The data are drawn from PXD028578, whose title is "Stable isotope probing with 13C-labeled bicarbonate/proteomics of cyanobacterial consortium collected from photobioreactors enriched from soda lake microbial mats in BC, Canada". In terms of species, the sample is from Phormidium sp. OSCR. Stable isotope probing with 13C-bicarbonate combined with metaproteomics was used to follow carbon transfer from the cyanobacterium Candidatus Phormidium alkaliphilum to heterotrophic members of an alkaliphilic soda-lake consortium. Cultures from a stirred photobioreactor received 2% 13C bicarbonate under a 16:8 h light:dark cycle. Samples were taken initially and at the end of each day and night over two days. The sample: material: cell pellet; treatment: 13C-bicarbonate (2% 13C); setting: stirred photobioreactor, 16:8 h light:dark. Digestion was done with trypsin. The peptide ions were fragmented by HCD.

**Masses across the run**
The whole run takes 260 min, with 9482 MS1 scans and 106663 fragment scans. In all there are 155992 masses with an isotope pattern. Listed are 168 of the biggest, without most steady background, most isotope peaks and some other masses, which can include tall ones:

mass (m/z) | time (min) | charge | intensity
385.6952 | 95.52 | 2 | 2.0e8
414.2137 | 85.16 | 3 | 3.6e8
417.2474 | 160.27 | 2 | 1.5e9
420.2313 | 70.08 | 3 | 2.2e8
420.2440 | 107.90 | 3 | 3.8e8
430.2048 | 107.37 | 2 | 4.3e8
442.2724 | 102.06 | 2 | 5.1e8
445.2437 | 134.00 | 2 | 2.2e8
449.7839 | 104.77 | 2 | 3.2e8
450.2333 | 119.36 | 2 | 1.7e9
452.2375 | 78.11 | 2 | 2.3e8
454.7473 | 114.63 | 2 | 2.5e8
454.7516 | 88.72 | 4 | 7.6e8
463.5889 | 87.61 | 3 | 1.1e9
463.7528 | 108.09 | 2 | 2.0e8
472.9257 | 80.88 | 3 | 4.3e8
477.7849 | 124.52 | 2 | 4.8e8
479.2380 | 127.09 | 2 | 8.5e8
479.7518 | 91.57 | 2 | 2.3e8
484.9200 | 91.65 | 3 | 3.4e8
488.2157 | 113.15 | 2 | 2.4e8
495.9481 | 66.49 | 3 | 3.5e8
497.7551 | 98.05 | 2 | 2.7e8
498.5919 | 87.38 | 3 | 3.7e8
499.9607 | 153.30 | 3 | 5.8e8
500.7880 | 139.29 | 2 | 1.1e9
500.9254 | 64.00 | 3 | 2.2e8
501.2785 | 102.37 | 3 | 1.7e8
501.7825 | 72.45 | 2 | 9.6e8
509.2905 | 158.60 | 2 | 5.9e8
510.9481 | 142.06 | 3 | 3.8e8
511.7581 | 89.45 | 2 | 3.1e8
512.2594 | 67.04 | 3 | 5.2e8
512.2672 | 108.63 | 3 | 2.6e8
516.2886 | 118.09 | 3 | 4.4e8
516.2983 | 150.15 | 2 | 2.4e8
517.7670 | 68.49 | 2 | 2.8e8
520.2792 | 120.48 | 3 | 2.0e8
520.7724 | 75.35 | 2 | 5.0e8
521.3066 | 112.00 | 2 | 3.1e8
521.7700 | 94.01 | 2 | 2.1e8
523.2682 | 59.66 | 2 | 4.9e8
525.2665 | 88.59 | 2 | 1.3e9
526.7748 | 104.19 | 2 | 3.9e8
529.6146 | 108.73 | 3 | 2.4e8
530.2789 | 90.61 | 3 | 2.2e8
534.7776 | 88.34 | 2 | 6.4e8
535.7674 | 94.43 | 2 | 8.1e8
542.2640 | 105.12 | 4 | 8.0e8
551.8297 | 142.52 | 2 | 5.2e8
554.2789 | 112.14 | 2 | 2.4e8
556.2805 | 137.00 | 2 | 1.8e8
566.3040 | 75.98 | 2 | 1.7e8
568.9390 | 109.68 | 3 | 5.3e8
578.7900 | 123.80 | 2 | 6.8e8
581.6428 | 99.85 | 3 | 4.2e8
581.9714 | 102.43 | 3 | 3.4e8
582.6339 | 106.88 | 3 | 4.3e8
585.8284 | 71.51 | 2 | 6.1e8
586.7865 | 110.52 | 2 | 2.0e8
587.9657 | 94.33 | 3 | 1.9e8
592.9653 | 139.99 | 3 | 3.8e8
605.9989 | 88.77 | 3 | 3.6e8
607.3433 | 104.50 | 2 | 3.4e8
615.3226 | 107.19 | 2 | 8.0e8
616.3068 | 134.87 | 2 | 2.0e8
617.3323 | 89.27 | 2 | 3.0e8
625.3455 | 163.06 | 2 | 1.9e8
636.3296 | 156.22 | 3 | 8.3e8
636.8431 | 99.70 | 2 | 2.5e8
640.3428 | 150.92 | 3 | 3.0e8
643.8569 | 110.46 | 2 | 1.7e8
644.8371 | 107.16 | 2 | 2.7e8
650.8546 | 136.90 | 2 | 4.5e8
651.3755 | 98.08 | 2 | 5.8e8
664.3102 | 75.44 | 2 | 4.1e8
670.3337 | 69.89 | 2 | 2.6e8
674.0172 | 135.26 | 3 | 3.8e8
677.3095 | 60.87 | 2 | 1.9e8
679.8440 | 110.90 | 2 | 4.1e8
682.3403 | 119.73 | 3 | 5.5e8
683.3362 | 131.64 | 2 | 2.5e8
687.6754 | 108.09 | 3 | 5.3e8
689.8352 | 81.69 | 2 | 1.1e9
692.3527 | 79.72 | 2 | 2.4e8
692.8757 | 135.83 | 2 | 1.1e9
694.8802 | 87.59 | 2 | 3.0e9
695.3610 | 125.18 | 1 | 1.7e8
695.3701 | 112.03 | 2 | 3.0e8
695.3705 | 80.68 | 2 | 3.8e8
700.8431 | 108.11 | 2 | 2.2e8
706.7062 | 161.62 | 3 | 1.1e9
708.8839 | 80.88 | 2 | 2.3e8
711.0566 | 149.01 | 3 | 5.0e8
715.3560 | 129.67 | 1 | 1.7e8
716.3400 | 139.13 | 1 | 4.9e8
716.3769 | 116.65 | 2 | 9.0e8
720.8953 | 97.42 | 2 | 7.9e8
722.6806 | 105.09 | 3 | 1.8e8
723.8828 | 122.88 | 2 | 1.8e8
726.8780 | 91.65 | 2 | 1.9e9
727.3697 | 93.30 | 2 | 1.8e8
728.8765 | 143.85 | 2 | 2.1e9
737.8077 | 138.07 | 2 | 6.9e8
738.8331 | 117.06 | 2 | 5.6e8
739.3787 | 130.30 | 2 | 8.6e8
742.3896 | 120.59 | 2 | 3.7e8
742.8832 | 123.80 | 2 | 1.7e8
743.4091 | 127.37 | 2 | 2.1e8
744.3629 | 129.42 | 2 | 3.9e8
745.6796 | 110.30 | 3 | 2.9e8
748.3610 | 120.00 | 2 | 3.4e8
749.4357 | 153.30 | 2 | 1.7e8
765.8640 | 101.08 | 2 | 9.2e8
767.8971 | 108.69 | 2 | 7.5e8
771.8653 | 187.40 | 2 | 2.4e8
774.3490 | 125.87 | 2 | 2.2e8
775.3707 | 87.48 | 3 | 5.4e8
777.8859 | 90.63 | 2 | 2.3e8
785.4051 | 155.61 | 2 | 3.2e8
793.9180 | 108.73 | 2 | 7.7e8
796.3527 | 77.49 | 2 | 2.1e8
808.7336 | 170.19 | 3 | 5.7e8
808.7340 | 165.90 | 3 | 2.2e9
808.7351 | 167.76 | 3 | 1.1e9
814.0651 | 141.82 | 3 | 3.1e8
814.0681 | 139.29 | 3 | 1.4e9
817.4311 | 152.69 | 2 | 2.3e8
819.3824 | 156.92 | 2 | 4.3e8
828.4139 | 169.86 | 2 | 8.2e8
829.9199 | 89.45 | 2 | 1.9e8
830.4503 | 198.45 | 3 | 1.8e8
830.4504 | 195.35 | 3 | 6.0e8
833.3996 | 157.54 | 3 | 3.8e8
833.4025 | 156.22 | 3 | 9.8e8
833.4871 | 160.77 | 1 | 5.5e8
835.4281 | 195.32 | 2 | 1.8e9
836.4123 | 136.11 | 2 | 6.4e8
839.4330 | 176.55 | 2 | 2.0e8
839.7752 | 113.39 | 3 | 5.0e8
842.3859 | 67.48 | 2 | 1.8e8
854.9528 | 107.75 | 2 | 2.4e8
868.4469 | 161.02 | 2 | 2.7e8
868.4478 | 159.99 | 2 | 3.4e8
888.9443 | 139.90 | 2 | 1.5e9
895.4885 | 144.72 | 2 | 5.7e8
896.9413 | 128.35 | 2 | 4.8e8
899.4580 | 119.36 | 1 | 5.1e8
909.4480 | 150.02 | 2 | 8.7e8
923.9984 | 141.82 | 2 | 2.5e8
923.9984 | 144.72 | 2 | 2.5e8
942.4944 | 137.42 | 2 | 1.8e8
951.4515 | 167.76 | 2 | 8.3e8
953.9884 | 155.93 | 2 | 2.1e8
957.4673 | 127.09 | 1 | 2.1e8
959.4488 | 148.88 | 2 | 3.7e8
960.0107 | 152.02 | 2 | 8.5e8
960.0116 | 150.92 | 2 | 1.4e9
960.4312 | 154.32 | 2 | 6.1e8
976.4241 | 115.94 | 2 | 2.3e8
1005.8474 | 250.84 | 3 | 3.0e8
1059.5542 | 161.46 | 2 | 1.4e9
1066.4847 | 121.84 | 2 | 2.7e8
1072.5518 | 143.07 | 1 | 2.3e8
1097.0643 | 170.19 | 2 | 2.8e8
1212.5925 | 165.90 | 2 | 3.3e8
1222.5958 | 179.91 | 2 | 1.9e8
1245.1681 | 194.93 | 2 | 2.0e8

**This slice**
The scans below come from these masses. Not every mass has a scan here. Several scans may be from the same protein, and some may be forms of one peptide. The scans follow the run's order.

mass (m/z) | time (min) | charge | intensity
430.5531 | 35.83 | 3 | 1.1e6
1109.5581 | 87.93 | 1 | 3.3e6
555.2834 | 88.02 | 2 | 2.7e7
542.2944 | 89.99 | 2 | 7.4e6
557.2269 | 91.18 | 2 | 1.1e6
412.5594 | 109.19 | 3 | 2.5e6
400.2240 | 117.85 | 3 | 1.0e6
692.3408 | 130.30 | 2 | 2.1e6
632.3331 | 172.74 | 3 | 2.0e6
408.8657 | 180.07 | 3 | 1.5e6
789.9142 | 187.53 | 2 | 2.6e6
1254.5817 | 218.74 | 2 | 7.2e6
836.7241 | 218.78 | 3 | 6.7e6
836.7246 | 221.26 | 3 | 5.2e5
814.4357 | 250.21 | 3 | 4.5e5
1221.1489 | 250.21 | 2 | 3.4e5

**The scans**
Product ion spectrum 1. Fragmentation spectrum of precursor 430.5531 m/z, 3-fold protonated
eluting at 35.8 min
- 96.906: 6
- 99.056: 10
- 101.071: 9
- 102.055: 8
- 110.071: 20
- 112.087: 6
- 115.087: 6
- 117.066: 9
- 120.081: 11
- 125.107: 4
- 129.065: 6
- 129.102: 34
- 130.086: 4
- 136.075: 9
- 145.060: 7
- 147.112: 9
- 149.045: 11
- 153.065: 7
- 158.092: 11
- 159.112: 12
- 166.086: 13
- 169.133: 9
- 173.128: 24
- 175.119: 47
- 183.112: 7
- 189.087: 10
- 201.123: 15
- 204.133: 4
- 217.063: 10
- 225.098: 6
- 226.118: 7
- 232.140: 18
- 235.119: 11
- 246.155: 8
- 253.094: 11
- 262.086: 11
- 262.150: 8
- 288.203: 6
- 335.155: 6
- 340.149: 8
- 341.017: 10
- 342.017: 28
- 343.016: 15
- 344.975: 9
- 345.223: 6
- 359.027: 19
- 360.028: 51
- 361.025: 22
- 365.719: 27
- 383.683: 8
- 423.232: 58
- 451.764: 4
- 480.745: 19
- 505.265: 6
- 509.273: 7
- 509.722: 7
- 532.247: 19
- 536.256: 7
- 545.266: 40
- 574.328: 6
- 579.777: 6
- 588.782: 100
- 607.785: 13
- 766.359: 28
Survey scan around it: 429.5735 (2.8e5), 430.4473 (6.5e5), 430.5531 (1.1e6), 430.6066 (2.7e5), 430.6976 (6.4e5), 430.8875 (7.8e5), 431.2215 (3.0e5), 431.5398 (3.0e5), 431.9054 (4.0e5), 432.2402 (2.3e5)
Fragment matches: y1+ +R at 175.119, y2+ +A at 246.155, y3+ +V at 345.223, y5+ +QT at 574.328, y6++ +R at 365.719, y7++ +D at 423.232, y8++ +D at 480.745, y9++ +E at 545.266, y10++ +S at 588.782, b2+ +LS at 201.123, y1-NH3+ at 158.092, y9-H2O++ at 536.256, y10-H2O++ at 579.777, b2-H2O+ at 183.112, a2+ at 173.128, imm(Q) at 101.071, imm(E) at 102.055, imm(R-NH3) at 112.087
Top candidate: LSEDDRQTVAR (confidence 99%)

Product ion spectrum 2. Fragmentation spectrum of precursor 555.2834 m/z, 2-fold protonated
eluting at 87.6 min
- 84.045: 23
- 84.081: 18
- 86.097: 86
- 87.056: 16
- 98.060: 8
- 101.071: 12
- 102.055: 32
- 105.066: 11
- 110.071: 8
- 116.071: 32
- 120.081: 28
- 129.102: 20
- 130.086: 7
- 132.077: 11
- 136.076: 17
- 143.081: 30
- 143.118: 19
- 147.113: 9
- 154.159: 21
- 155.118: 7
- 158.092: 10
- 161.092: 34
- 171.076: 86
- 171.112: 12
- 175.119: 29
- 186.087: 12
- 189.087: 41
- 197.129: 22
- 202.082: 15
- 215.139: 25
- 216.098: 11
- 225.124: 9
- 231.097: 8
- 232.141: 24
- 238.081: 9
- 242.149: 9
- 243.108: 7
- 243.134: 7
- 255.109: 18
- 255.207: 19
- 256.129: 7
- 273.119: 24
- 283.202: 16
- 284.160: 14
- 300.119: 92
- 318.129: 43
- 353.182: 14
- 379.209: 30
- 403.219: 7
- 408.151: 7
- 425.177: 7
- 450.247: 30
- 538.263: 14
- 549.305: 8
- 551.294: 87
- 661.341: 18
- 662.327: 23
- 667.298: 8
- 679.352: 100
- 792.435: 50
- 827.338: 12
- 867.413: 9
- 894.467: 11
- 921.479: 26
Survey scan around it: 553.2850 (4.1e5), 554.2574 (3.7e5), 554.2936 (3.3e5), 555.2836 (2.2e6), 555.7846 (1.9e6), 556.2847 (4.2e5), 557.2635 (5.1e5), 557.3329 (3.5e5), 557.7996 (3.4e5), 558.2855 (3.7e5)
Fragment matches: y1+ +R at 175.119, y2+ +G at 232.141, y3+ +F at 379.209, y4+ +A at 450.247, y5+ +T at 551.294, y6+ +Q at 679.352, y7+ +I at 792.435, y8+ +E at 921.479, b2+ +ST at 189.087, b3+ +E at 318.129, y1-NH3+ at 158.092, y6-H2O+ at 661.341, y6-NH3+ at 662.327, b2-H2O+ at 171.076, b3-H2O+ at 300.119, a2+ at 161.092, internal EI-CO at 215.139, internal EI-H2O at 225.124, internal TE at 231.097, internal IQ at 242.149, internal EI at 243.134, imm(E-H2O) at 84.045, imm(L/I) at 86.097, imm(Q) at 101.071, imm(E) at 102.055, imm(F) at 120.081
Top candidate: STEIQTAFGR (confidence 99%)

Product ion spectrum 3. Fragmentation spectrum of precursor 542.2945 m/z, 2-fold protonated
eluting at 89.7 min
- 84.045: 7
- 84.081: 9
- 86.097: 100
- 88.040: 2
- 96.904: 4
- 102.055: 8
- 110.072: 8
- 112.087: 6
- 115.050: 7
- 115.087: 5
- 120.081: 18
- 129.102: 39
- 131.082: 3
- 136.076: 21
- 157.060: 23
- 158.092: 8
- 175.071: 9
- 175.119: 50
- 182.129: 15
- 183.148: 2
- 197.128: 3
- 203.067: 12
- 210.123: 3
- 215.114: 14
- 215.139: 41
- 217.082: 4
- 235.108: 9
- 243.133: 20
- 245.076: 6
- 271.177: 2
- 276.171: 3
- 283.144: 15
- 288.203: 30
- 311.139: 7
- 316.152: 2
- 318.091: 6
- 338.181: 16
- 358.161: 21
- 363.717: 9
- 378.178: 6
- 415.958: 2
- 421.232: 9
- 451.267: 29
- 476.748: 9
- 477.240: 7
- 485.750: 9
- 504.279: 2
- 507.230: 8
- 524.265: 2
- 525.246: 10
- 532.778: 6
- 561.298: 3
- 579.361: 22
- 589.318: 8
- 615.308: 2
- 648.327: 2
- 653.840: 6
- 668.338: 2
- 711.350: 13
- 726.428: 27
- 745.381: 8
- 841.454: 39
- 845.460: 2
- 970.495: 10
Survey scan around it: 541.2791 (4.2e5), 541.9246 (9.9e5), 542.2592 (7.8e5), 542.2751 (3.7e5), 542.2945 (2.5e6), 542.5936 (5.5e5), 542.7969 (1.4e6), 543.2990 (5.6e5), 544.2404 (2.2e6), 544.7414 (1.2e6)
Fragment matches: y1+ +R at 175.119, y2+ +Y at 338.181, y3+ +I at 451.267, y4+ +K at 579.361, y5+ +F at 726.428, y5++ at 363.717, y6+ +D at 841.454, y6++ at 421.232, y7+ +E at 970.495, y7++ at 485.750, b2+ +LE at 243.133, b3+ +D at 358.161, y1-NH3+ at 158.092, y7-H2O++ at 476.748, y7-NH3++ at 477.240, b5-H2O+ at 615.308, a2+ at 215.139, internal ED-CO at 217.082, internal ED at 245.076, internal FK at 276.171, internal DFKI at 504.279, imm(E-H2O) at 84.045, imm(K-NH3) at 84.081, imm(L/I) at 86.097, imm(D) at 88.040, imm(E) at 102.055, imm(R-NH3) at 112.087, imm(F) at 120.081, imm(Y) at 136.076
Top candidate: LEDFKIYR (confidence 99%)
Further peaks fit a co-eluting peptide: SDDELRYPSSGELR, charge 3, m/z 541.92; its peaks: b2+ at 203.067, y2+ at 288.203, b3+ at 318.091, y5+ at 561.298, y6+ at 648.327, y7+ at 745.381

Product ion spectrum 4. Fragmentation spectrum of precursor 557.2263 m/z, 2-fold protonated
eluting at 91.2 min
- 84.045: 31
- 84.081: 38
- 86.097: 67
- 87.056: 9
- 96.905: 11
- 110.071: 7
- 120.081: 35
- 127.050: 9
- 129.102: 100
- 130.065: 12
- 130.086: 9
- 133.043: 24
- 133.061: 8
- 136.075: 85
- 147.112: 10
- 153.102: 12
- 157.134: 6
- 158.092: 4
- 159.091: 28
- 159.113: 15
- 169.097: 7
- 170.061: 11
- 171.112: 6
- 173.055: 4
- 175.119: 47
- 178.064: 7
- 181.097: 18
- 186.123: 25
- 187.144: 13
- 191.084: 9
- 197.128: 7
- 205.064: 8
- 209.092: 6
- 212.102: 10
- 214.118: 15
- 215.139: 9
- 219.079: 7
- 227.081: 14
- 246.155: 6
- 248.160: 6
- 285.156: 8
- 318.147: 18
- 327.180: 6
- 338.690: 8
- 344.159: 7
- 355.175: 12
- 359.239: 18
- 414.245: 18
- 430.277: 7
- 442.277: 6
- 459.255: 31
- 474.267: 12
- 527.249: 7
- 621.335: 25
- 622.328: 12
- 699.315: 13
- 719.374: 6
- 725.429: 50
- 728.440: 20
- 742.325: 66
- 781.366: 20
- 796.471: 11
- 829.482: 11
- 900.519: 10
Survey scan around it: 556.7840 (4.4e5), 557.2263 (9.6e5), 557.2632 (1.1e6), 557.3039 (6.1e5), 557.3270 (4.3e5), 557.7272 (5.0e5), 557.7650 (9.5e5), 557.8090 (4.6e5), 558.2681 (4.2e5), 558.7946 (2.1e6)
Fragment matches: y1+ +R at 175.119, y2+ +A at 246.155, y3+ +L at 359.239, y4+ +D at 474.267, y5+ +F at 621.335, y6+ +C(+57.02) at 781.366, b2+ +GD at 173.055, y1-NH3+ at 158.092, imm(L/I) at 86.097, imm(F) at 120.081, imm(C(cam)) at 133.043
Top candidate: GDC(+57.02)C(+57.02)FDLAR (confidence 99%)

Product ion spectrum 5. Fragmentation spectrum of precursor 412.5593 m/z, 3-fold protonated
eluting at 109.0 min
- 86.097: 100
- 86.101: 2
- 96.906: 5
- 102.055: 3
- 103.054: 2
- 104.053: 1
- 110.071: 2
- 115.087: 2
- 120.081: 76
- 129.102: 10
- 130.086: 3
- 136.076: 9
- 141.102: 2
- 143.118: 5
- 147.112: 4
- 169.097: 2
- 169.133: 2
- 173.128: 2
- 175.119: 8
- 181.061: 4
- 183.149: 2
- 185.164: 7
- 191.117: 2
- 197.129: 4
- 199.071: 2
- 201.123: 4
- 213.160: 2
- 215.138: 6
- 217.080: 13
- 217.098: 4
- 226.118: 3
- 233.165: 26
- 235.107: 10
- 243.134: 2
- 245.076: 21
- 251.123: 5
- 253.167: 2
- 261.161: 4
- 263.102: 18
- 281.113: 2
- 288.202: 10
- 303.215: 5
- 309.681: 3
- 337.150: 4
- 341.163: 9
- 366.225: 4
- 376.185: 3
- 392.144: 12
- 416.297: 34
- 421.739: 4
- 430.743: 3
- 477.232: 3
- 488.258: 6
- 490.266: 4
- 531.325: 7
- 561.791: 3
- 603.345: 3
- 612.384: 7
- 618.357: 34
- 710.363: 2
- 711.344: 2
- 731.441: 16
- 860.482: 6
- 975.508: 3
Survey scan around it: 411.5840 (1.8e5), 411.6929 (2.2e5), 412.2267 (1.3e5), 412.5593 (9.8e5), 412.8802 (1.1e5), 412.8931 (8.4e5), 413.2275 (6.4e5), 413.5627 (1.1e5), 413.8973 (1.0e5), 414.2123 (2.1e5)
Fragment matches: y1+ +K at 147.112, y2+ +R at 303.215, y3+ +I at 416.297, y4+ +D at 531.325, y5+ +S at 618.357, y5++ at 309.681, y6+ +I at 731.441, y6++ at 366.225, y7+ +E at 860.482, y7++ at 430.743, y8+ +D at 975.508, y8++ at 488.258, y9++ +F at 561.791, b2+ +LF at 261.161, b3+ +D at 376.185, y1-H2O+ at 129.102, y1-NH3+ at 130.086, y7-H2O++ at 421.739, a2+ at 233.165, internal IS-CO at 173.128, internal IS at 201.123, internal EI-CO at 215.138, internal DE-CO at 217.080, internal FD-CO at 235.107, internal EI at 243.134, internal DE at 245.076, internal FD at 263.102, internal FDE at 392.144, imm(L/I) at 86.097, imm(E) at 102.055, imm(F) at 120.081
Top candidate: LFDEISDIRK (confidence 99%)

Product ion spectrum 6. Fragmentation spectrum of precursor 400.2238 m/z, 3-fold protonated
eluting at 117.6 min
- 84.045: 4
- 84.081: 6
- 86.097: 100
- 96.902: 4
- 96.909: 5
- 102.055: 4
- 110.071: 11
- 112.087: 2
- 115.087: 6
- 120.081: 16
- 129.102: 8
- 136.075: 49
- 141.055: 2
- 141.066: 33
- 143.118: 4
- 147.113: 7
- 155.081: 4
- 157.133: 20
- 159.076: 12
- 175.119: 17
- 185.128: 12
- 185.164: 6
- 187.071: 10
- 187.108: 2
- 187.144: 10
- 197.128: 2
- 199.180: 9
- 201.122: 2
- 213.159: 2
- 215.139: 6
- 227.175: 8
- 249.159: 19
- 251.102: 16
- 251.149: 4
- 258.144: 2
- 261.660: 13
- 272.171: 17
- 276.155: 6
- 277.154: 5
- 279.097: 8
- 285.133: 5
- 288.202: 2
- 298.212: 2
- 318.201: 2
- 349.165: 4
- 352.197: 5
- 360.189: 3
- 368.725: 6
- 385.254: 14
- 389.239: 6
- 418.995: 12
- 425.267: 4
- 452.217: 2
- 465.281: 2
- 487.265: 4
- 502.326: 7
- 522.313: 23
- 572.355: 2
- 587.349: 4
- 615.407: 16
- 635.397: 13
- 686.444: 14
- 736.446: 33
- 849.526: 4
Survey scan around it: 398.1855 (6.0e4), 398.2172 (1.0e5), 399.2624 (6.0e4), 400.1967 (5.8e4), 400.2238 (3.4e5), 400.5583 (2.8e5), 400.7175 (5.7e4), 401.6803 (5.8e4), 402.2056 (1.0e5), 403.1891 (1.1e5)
Fragment matches: y1+ +R at 175.119, y2+ +P at 272.171, y3+ +I at 385.254, y4+ +H at 522.313, y4++ at 261.660, y5+ +L at 635.397, y5++ at 318.201, y6+ +T at 736.446, y6++ at 368.725, y7+ +I at 849.526, y7++ at 425.267, b2+ +AD at 187.071, a2+ at 159.076, internal IT-CO at 187.144, internal IT-H2O at 197.128, internal IT at 215.139, internal YI-CO at 249.159, internal DY-CO at 251.102, internal LH at 251.149, internal YI at 277.154, internal DY at 279.097, internal TLH at 352.197, internal ITLH at 465.281, imm(L/I) at 86.097, imm(H) at 110.071, imm(R-NH3) at 112.087, imm(Y) at 136.075
Top candidate: ADYITLHIPR (confidence 99%)

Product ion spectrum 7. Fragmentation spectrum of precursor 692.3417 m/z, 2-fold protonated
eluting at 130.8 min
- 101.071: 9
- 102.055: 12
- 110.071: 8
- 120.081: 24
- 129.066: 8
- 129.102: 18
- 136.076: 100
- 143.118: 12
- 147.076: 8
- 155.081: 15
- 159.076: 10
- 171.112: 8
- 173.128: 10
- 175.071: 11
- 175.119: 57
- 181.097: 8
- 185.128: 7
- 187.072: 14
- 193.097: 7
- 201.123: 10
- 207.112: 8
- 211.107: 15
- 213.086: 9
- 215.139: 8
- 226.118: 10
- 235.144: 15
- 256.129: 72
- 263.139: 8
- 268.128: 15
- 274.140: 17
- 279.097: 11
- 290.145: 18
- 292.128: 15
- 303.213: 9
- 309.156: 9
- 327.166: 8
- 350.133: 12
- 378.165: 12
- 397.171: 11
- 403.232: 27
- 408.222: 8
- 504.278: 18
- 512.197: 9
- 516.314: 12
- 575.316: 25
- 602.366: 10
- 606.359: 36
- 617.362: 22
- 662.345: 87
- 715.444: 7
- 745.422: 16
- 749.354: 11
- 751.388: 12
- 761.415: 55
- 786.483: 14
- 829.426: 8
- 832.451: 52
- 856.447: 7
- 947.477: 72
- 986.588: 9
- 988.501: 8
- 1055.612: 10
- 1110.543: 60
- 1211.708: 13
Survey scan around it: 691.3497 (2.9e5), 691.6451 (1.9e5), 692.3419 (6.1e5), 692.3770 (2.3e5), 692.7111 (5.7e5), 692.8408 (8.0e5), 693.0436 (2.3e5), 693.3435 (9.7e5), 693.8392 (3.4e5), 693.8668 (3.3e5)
Fragment matches: y1+ +R at 175.119, y4+ +SLE at 504.278, y5+ +A at 575.316, y6+ +S at 662.345, y7+ +V at 761.415, y8+ +A at 832.451, y9+ +D at 947.477, y10+ +Y at 1110.543, b2+ +SS at 175.071, b3+ +V at 274.140, b3-H2O+ at 256.129, a2+ at 147.076, internal AV-CO at 143.118, internal SA at 159.076, internal AV at 171.112, internal SL-CO at 173.128, internal DA at 187.072, internal SL at 201.123, internal VY-CO at 235.144, internal VY at 263.139, internal YD at 279.097, internal YDA at 350.133, internal VYD at 378.165, imm(E) at 102.055, imm(Y) at 136.076
Top candidate: SSVYDAVSASLER (confidence 99%)

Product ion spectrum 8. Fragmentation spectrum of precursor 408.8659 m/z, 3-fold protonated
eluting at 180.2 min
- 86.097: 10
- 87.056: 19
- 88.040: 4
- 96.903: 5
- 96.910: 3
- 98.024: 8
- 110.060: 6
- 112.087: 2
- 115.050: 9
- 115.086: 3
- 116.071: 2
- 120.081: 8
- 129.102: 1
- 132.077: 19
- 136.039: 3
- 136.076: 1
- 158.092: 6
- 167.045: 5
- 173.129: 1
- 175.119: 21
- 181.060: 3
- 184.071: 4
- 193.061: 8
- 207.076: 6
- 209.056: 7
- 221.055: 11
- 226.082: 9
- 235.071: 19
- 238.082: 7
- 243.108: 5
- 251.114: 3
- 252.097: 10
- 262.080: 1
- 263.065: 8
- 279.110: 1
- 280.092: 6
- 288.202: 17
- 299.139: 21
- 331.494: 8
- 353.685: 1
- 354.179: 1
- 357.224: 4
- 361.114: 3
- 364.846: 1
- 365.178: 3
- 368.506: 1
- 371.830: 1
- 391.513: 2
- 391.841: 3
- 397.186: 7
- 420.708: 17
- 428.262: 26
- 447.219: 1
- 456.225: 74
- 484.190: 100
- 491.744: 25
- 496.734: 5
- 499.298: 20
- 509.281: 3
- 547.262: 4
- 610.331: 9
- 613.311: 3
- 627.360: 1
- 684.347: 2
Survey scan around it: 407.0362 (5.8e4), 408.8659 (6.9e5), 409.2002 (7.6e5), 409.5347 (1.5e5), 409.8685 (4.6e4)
Fragment matches: no assignments
Top candidate: no reliable match

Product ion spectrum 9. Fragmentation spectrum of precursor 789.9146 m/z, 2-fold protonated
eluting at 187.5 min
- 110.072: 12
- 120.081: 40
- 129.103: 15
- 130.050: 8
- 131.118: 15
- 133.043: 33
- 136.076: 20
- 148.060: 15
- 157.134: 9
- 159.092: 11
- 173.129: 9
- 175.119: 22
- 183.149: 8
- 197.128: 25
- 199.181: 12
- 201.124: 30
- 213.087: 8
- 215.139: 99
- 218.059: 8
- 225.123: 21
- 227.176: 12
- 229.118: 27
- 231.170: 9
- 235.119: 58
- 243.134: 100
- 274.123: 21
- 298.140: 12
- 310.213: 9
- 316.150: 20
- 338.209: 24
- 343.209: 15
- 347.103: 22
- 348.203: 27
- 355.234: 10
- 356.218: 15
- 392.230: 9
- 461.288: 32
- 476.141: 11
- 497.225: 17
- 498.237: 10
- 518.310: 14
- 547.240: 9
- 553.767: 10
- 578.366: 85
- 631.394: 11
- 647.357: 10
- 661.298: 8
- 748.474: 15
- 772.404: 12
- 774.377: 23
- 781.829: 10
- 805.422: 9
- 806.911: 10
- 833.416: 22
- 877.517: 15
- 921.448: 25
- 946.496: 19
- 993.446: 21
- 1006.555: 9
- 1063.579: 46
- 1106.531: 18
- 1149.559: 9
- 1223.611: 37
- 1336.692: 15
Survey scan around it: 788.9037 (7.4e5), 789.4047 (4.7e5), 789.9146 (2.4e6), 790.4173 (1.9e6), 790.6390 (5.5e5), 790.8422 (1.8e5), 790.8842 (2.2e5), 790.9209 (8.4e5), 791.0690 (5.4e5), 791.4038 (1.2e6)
Fragment matches: y2+ +IV at 231.170, y5+ +PHL at 578.366, y7+ +GL at 748.474, y8+ +E at 877.517, y9+ +E at 1006.555, y10+ +G at 1063.579, y11+ +C(+57.02) at 1223.611, y12+ +L at 1336.692, b2+ +EL at 243.134, b3+ +L at 356.218, b2-H2O+ at 225.123, b3-H2O+ at 338.209, b4-H2O+ at 498.237, a2+ at 215.139, internal C(+57.02)GE at 347.103, internal LPH at 348.203, internal LPHL at 461.288, imm(H) at 110.072, imm(C(cam)) at 133.043
Top candidate: ELLC(+57.02)GEEGLPHLIV (confidence 99%)

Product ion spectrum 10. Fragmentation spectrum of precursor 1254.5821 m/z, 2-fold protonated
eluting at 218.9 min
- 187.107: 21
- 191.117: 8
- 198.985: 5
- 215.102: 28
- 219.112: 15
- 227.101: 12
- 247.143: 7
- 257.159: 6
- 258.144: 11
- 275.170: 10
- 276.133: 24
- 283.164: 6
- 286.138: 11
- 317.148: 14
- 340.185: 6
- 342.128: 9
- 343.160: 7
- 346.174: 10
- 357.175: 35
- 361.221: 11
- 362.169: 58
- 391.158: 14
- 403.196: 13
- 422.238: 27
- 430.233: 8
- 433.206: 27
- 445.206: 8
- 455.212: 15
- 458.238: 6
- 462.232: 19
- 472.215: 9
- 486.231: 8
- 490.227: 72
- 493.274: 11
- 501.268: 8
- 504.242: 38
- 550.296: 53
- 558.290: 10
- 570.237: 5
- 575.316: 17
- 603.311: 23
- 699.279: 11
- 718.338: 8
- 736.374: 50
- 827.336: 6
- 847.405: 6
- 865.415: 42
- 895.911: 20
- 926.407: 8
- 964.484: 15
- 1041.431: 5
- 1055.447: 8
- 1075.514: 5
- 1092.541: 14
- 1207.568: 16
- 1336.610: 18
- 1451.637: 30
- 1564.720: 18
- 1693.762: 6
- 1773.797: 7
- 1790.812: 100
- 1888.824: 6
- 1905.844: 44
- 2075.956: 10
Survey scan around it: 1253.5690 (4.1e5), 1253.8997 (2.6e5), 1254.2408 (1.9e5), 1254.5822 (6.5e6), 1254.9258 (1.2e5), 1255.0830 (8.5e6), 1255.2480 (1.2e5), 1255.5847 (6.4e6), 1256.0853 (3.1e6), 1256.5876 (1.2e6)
Fragment matches: y2+ +QK at 275.170, y3+ +F at 422.238, y4+ +A at 493.274, y5+ +G at 550.296, y6+ +W at 736.374, y7+ +E at 865.415, y8+ +V at 964.484, y9+ +Q at 1092.541, y10+ +D at 1207.568, y11+ +E at 1336.610, y12+ +D at 1451.637, y13+ +L at 1564.720, y14+ +E at 1693.762, y15+ +P at 1790.812, y15++ at 895.911, y16+ +D at 1905.844, y18+ +GI at 2075.956, b2+ +DV at 215.102, b3+ +F at 362.169, b4+ +A at 433.206, b5+ +G at 490.227, b6+ +I at 603.311, b7+ +D at 718.338, y2-H2O+ at 257.159, y2-NH3+ at 258.144, y7-H2O+ at 847.405, y9-NH3+ at 1075.514, y15-NH3+ at 1773.797, y16-NH3+ at 1888.824, b5-H2O+ at 472.215, a2+ at 187.107, a5+ at 462.232, a6+ at 575.316, internal FA-CO at 191.117, internal FA at 219.112, internal PE at 227.101, internal VF at 247.143, internal FQ at 276.133, internal GID at 286.138, internal PEL at 340.185, internal DPE at 342.128, internal DQV at 343.160, internal QVE at 357.175, internal IDPE at 455.212, internal PELDED at 699.279
Top candidate: DVFAGIDPELDEDQVEWGAFQK (confidence 99%)

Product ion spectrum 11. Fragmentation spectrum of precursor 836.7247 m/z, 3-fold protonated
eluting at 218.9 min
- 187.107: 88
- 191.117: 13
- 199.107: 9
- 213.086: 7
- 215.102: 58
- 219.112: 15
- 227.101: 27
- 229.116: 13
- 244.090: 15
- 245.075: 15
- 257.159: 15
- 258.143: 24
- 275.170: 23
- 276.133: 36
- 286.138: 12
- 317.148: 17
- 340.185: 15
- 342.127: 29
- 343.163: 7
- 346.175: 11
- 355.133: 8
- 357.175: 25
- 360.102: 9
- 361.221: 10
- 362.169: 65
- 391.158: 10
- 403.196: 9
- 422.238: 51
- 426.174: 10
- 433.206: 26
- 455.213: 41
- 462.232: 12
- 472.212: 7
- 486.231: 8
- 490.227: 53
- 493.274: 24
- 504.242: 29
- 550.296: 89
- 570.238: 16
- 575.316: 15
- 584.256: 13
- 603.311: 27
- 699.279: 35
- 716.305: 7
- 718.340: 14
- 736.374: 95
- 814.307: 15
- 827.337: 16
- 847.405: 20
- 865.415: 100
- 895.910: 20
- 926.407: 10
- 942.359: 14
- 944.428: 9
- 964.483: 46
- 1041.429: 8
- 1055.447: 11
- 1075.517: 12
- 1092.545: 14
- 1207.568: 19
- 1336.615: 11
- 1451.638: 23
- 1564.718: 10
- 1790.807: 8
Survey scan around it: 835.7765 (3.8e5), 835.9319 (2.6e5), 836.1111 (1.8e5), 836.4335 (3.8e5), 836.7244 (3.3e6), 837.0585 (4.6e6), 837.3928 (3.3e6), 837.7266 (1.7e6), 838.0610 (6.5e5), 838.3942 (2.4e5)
The same neutral mass as scan 10, in a different charge state and at about the same time. The peaks in common include that scan's y8+, y9+, y10+, y11+, y12+, y13+, y15+ and y15++.
Fragment matches: y2+ +QK at 275.170, y3+ +F at 422.238, y4+ +A at 493.274, y5+ +G at 550.296, y6+ +W at 736.374, y7+ +E at 865.415, y8+ +V at 964.483, y9+ +Q at 1092.545, y10+ +D at 1207.568, y11+ +E at 1336.615, y12+ +D at 1451.638, y13+ +L at 1564.718, y15+ +PE at 1790.807, y15++ at 895.910, b2+ +DV at 215.102, b3+ +F at 362.169, b4+ +A at 433.206, b5+ +G at 490.227, b6+ +I at 603.311, b7+ +D at 718.340, b9+ +PE at 944.428, y2-H2O+ at 257.159, y2-NH3+ at 258.143, y7-H2O+ at 847.405, y9-NH3+ at 1075.517, b5-H2O+ at 472.212, a2+ at 187.107, a5+ at 462.232, a6+ at 575.316, internal FA-CO at 191.117, internal PE-CO at 199.107, internal DP at 213.086, internal FA at 219.112, internal PE at 227.101, internal ID at 229.116, internal DQ at 244.090, internal DE at 245.075, internal FQ at 276.133, internal GID at 286.138, internal PEL at 340.185, internal DPE at 342.127, internal QVE at 357.175, internal DED at 360.102, internal IDPE at 455.213, internal PELDE at 584.256, internal PELDED at 699.279
Top candidate: DVFAGIDPELDEDQVEWGAFQK (confidence 99%)

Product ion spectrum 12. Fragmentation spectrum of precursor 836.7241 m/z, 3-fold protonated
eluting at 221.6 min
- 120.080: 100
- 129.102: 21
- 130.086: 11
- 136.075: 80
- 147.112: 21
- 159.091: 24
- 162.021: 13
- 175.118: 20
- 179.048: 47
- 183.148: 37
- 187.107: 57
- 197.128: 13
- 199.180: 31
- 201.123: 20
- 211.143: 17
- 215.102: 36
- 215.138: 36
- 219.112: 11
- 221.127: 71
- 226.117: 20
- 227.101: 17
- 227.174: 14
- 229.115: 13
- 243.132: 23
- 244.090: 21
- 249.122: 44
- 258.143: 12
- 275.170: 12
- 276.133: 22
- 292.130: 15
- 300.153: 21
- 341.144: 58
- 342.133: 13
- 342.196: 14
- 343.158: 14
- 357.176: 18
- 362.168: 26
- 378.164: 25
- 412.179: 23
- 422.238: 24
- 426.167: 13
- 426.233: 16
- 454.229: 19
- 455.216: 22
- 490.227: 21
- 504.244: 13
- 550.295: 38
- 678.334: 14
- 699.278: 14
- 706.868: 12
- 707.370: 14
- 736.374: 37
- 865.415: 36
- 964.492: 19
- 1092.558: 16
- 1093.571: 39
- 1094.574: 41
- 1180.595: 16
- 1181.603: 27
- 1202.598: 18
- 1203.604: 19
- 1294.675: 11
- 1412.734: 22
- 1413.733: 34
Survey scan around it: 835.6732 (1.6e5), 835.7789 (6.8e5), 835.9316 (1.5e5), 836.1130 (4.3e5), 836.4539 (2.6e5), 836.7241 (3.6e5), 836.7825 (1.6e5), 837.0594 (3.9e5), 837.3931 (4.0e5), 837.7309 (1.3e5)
Same neutral mass as scan 10, in a different charge state, but 3 min later. The peaks in common include scan 10's b3+, b5+, y2+, y3+, y5+, y6+, y7+ and y8+.
Fragment matches: y1+ +K at 147.112, y2+ +Q at 275.170, y3+ +F at 422.238, y5+ +GA at 550.295, y6+ +W at 736.374, y7+ +E at 865.415, y8+ +V at 964.492, b2+ +DV at 215.102, b3+ +F at 362.168, b5+ +AG at 490.227, y1-H2O+ at 129.102, y1-NH3+ at 130.086, y2-NH3+ at 258.143, a2+ at 187.107, internal FAG at 276.133, internal DQV at 343.158, internal QVE at 357.176, internal PELDED at 699.278, imm(F) at 120.080, imm(W) at 159.091
Top candidate: DVFAGIDPELDEDQVEWGAFQK (confidence 99%)

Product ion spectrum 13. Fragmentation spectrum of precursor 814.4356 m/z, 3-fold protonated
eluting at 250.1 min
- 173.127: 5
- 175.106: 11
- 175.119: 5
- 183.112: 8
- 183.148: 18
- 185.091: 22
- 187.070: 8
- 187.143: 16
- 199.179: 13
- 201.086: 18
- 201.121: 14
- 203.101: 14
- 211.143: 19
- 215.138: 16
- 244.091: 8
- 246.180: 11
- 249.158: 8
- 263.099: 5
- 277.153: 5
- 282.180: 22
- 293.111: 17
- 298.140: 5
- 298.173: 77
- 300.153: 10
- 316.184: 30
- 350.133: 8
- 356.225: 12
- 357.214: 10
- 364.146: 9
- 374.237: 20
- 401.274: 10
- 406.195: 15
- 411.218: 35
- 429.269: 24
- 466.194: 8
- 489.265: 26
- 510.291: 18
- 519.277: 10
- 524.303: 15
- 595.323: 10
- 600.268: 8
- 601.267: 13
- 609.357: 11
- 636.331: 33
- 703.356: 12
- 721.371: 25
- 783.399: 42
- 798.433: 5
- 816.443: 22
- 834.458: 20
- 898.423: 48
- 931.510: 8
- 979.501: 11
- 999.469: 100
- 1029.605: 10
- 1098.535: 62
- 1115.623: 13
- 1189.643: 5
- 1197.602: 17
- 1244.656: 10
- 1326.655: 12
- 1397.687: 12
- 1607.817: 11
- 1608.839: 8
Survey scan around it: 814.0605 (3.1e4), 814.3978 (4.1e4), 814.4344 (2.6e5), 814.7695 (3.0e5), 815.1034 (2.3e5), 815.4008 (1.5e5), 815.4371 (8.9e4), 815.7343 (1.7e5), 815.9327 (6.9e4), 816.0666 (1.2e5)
Fragment matches: y2+ +VK at 246.180, y3+ +Q at 374.237, y4+ +D at 489.265, y5+ +F at 636.331, y6+ +F at 783.399, y7+ +D at 898.423, y8+ +T at 999.469, y9+ +V at 1098.535, y10+ +V at 1197.602, y11+ +E at 1326.655, y12+ +A at 1397.687, y14+ +PL at 1607.817, b2+ +TT at 203.101, b3+ +L at 316.184, b4+ +I at 429.269, b6+ +YE at 721.371, b7+ +L at 834.458, b8+ +P at 931.510, b10+ +LA at 1115.623, b11+ +E at 1244.656, y3-H2O+ at 356.225, y3-NH3+ at 357.214, b2-H2O+ at 185.091, b3-H2O+ at 298.173, b6-H2O+ at 703.356, b7-H2O+ at 816.443, a2+ at 175.106, a4+ at 401.274, internal VT-CO at 173.127, internal VT-H2O at 183.112, internal LP-CO at 183.148, internal TL-CO at 187.143, internal AE at 201.086, internal VT at 201.121, internal LP at 211.143, internal TL at 215.138, internal DQ at 244.091, internal IY-CO at 249.158, internal DF at 263.099, internal IY at 277.153, internal PLA at 282.180, internal YE at 293.111, internal AEV at 300.153, internal TDF at 364.146, internal IYE at 406.195, internal PLAE at 411.218, internal PLAEV at 510.291, internal LIYE at 519.277, internal PLAEVV at 609.357
Top candidate: TTLIYELPLAEVVTDFFDQVK (confidence 99%)

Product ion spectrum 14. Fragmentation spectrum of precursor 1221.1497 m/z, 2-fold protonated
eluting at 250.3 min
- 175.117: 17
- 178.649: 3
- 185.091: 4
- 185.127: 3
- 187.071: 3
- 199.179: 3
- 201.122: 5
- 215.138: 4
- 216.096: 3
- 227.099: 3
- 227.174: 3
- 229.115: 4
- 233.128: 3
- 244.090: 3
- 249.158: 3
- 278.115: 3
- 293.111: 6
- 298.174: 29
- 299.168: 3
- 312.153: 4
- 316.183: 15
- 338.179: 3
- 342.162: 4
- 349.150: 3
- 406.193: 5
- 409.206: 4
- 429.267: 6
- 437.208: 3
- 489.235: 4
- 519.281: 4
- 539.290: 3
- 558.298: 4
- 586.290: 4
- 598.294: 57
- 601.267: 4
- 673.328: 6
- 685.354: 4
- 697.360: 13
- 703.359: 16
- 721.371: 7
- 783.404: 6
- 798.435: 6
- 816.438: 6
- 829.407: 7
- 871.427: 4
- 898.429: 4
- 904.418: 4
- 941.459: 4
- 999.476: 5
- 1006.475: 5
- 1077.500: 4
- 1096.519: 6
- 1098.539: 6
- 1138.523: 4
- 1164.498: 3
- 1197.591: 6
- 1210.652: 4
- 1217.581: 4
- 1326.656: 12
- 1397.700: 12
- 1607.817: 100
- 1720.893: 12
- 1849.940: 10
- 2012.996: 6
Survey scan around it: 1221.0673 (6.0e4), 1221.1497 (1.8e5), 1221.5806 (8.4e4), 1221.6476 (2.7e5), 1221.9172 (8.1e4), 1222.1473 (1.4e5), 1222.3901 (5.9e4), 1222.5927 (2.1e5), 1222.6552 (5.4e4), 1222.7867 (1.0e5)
The same neutral mass as scan 13, at another charge and at about the same time. Shared peaks include scan 13's y6+, y7+, y8+, y9+, y10+, y11+, y12+ and y14+.
Fragment matches: y6+ at 783.404, y7+ +D at 898.429, y8+ +T at 999.476, y9+ +V at 1098.539, y10+ +V at 1197.591, y11+ +E at 1326.656, y12+ +A at 1397.700, y14+ +PL at 1607.817, y15+ +L at 1720.893, y16+ +E at 1849.940, y17+ +Y at 2012.996, b3+ +TTL at 316.183, b4+ +I at 429.267, b6+ +YE at 721.371, b2-H2O+ at 185.091, b3-H2O+ at 298.174, b6-H2O+ at 703.359, b7-H2O+ at 816.438, internal LA at 185.127, internal LI-CO at 199.179, internal VT at 201.122, internal TL at 215.138, internal DQ-CO at 216.096, internal LI at 227.174, internal EV at 229.115, internal DQ at 244.090, internal YE at 293.111, internal IYE at 406.193, internal LIYE at 519.281
Top candidate: TTLIYELPLAEVVTDFFDQVK (confidence 99%)

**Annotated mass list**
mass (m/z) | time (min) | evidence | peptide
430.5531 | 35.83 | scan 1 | LSEDDRQTVAR
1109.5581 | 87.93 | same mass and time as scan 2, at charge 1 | STEIQTAFGR
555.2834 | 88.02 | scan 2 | STEIQTAFGR
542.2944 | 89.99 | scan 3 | LEDFKIYR
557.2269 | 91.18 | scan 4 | GDC(+57.02)C(+57.02)FDLAR
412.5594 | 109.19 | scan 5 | LFDEISDIRK
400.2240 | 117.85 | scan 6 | ADYITLHIPR
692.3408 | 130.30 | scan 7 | SSVYDAVSASLER
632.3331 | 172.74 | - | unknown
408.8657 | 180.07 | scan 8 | unknown
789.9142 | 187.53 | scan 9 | ELLC(+57.02)GEEGLPHLIV
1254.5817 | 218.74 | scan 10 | DVFAGIDPELDEDQVEWGAFQK
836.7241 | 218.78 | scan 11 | DVFAGIDPELDEDQVEWGAFQK
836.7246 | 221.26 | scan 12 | DVFAGIDPELDEDQVEWGAFQK
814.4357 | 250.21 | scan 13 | TTLIYELPLAEVVTDFFDQVK
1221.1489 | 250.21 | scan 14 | TTLIYELPLAEVVTDFFDQVK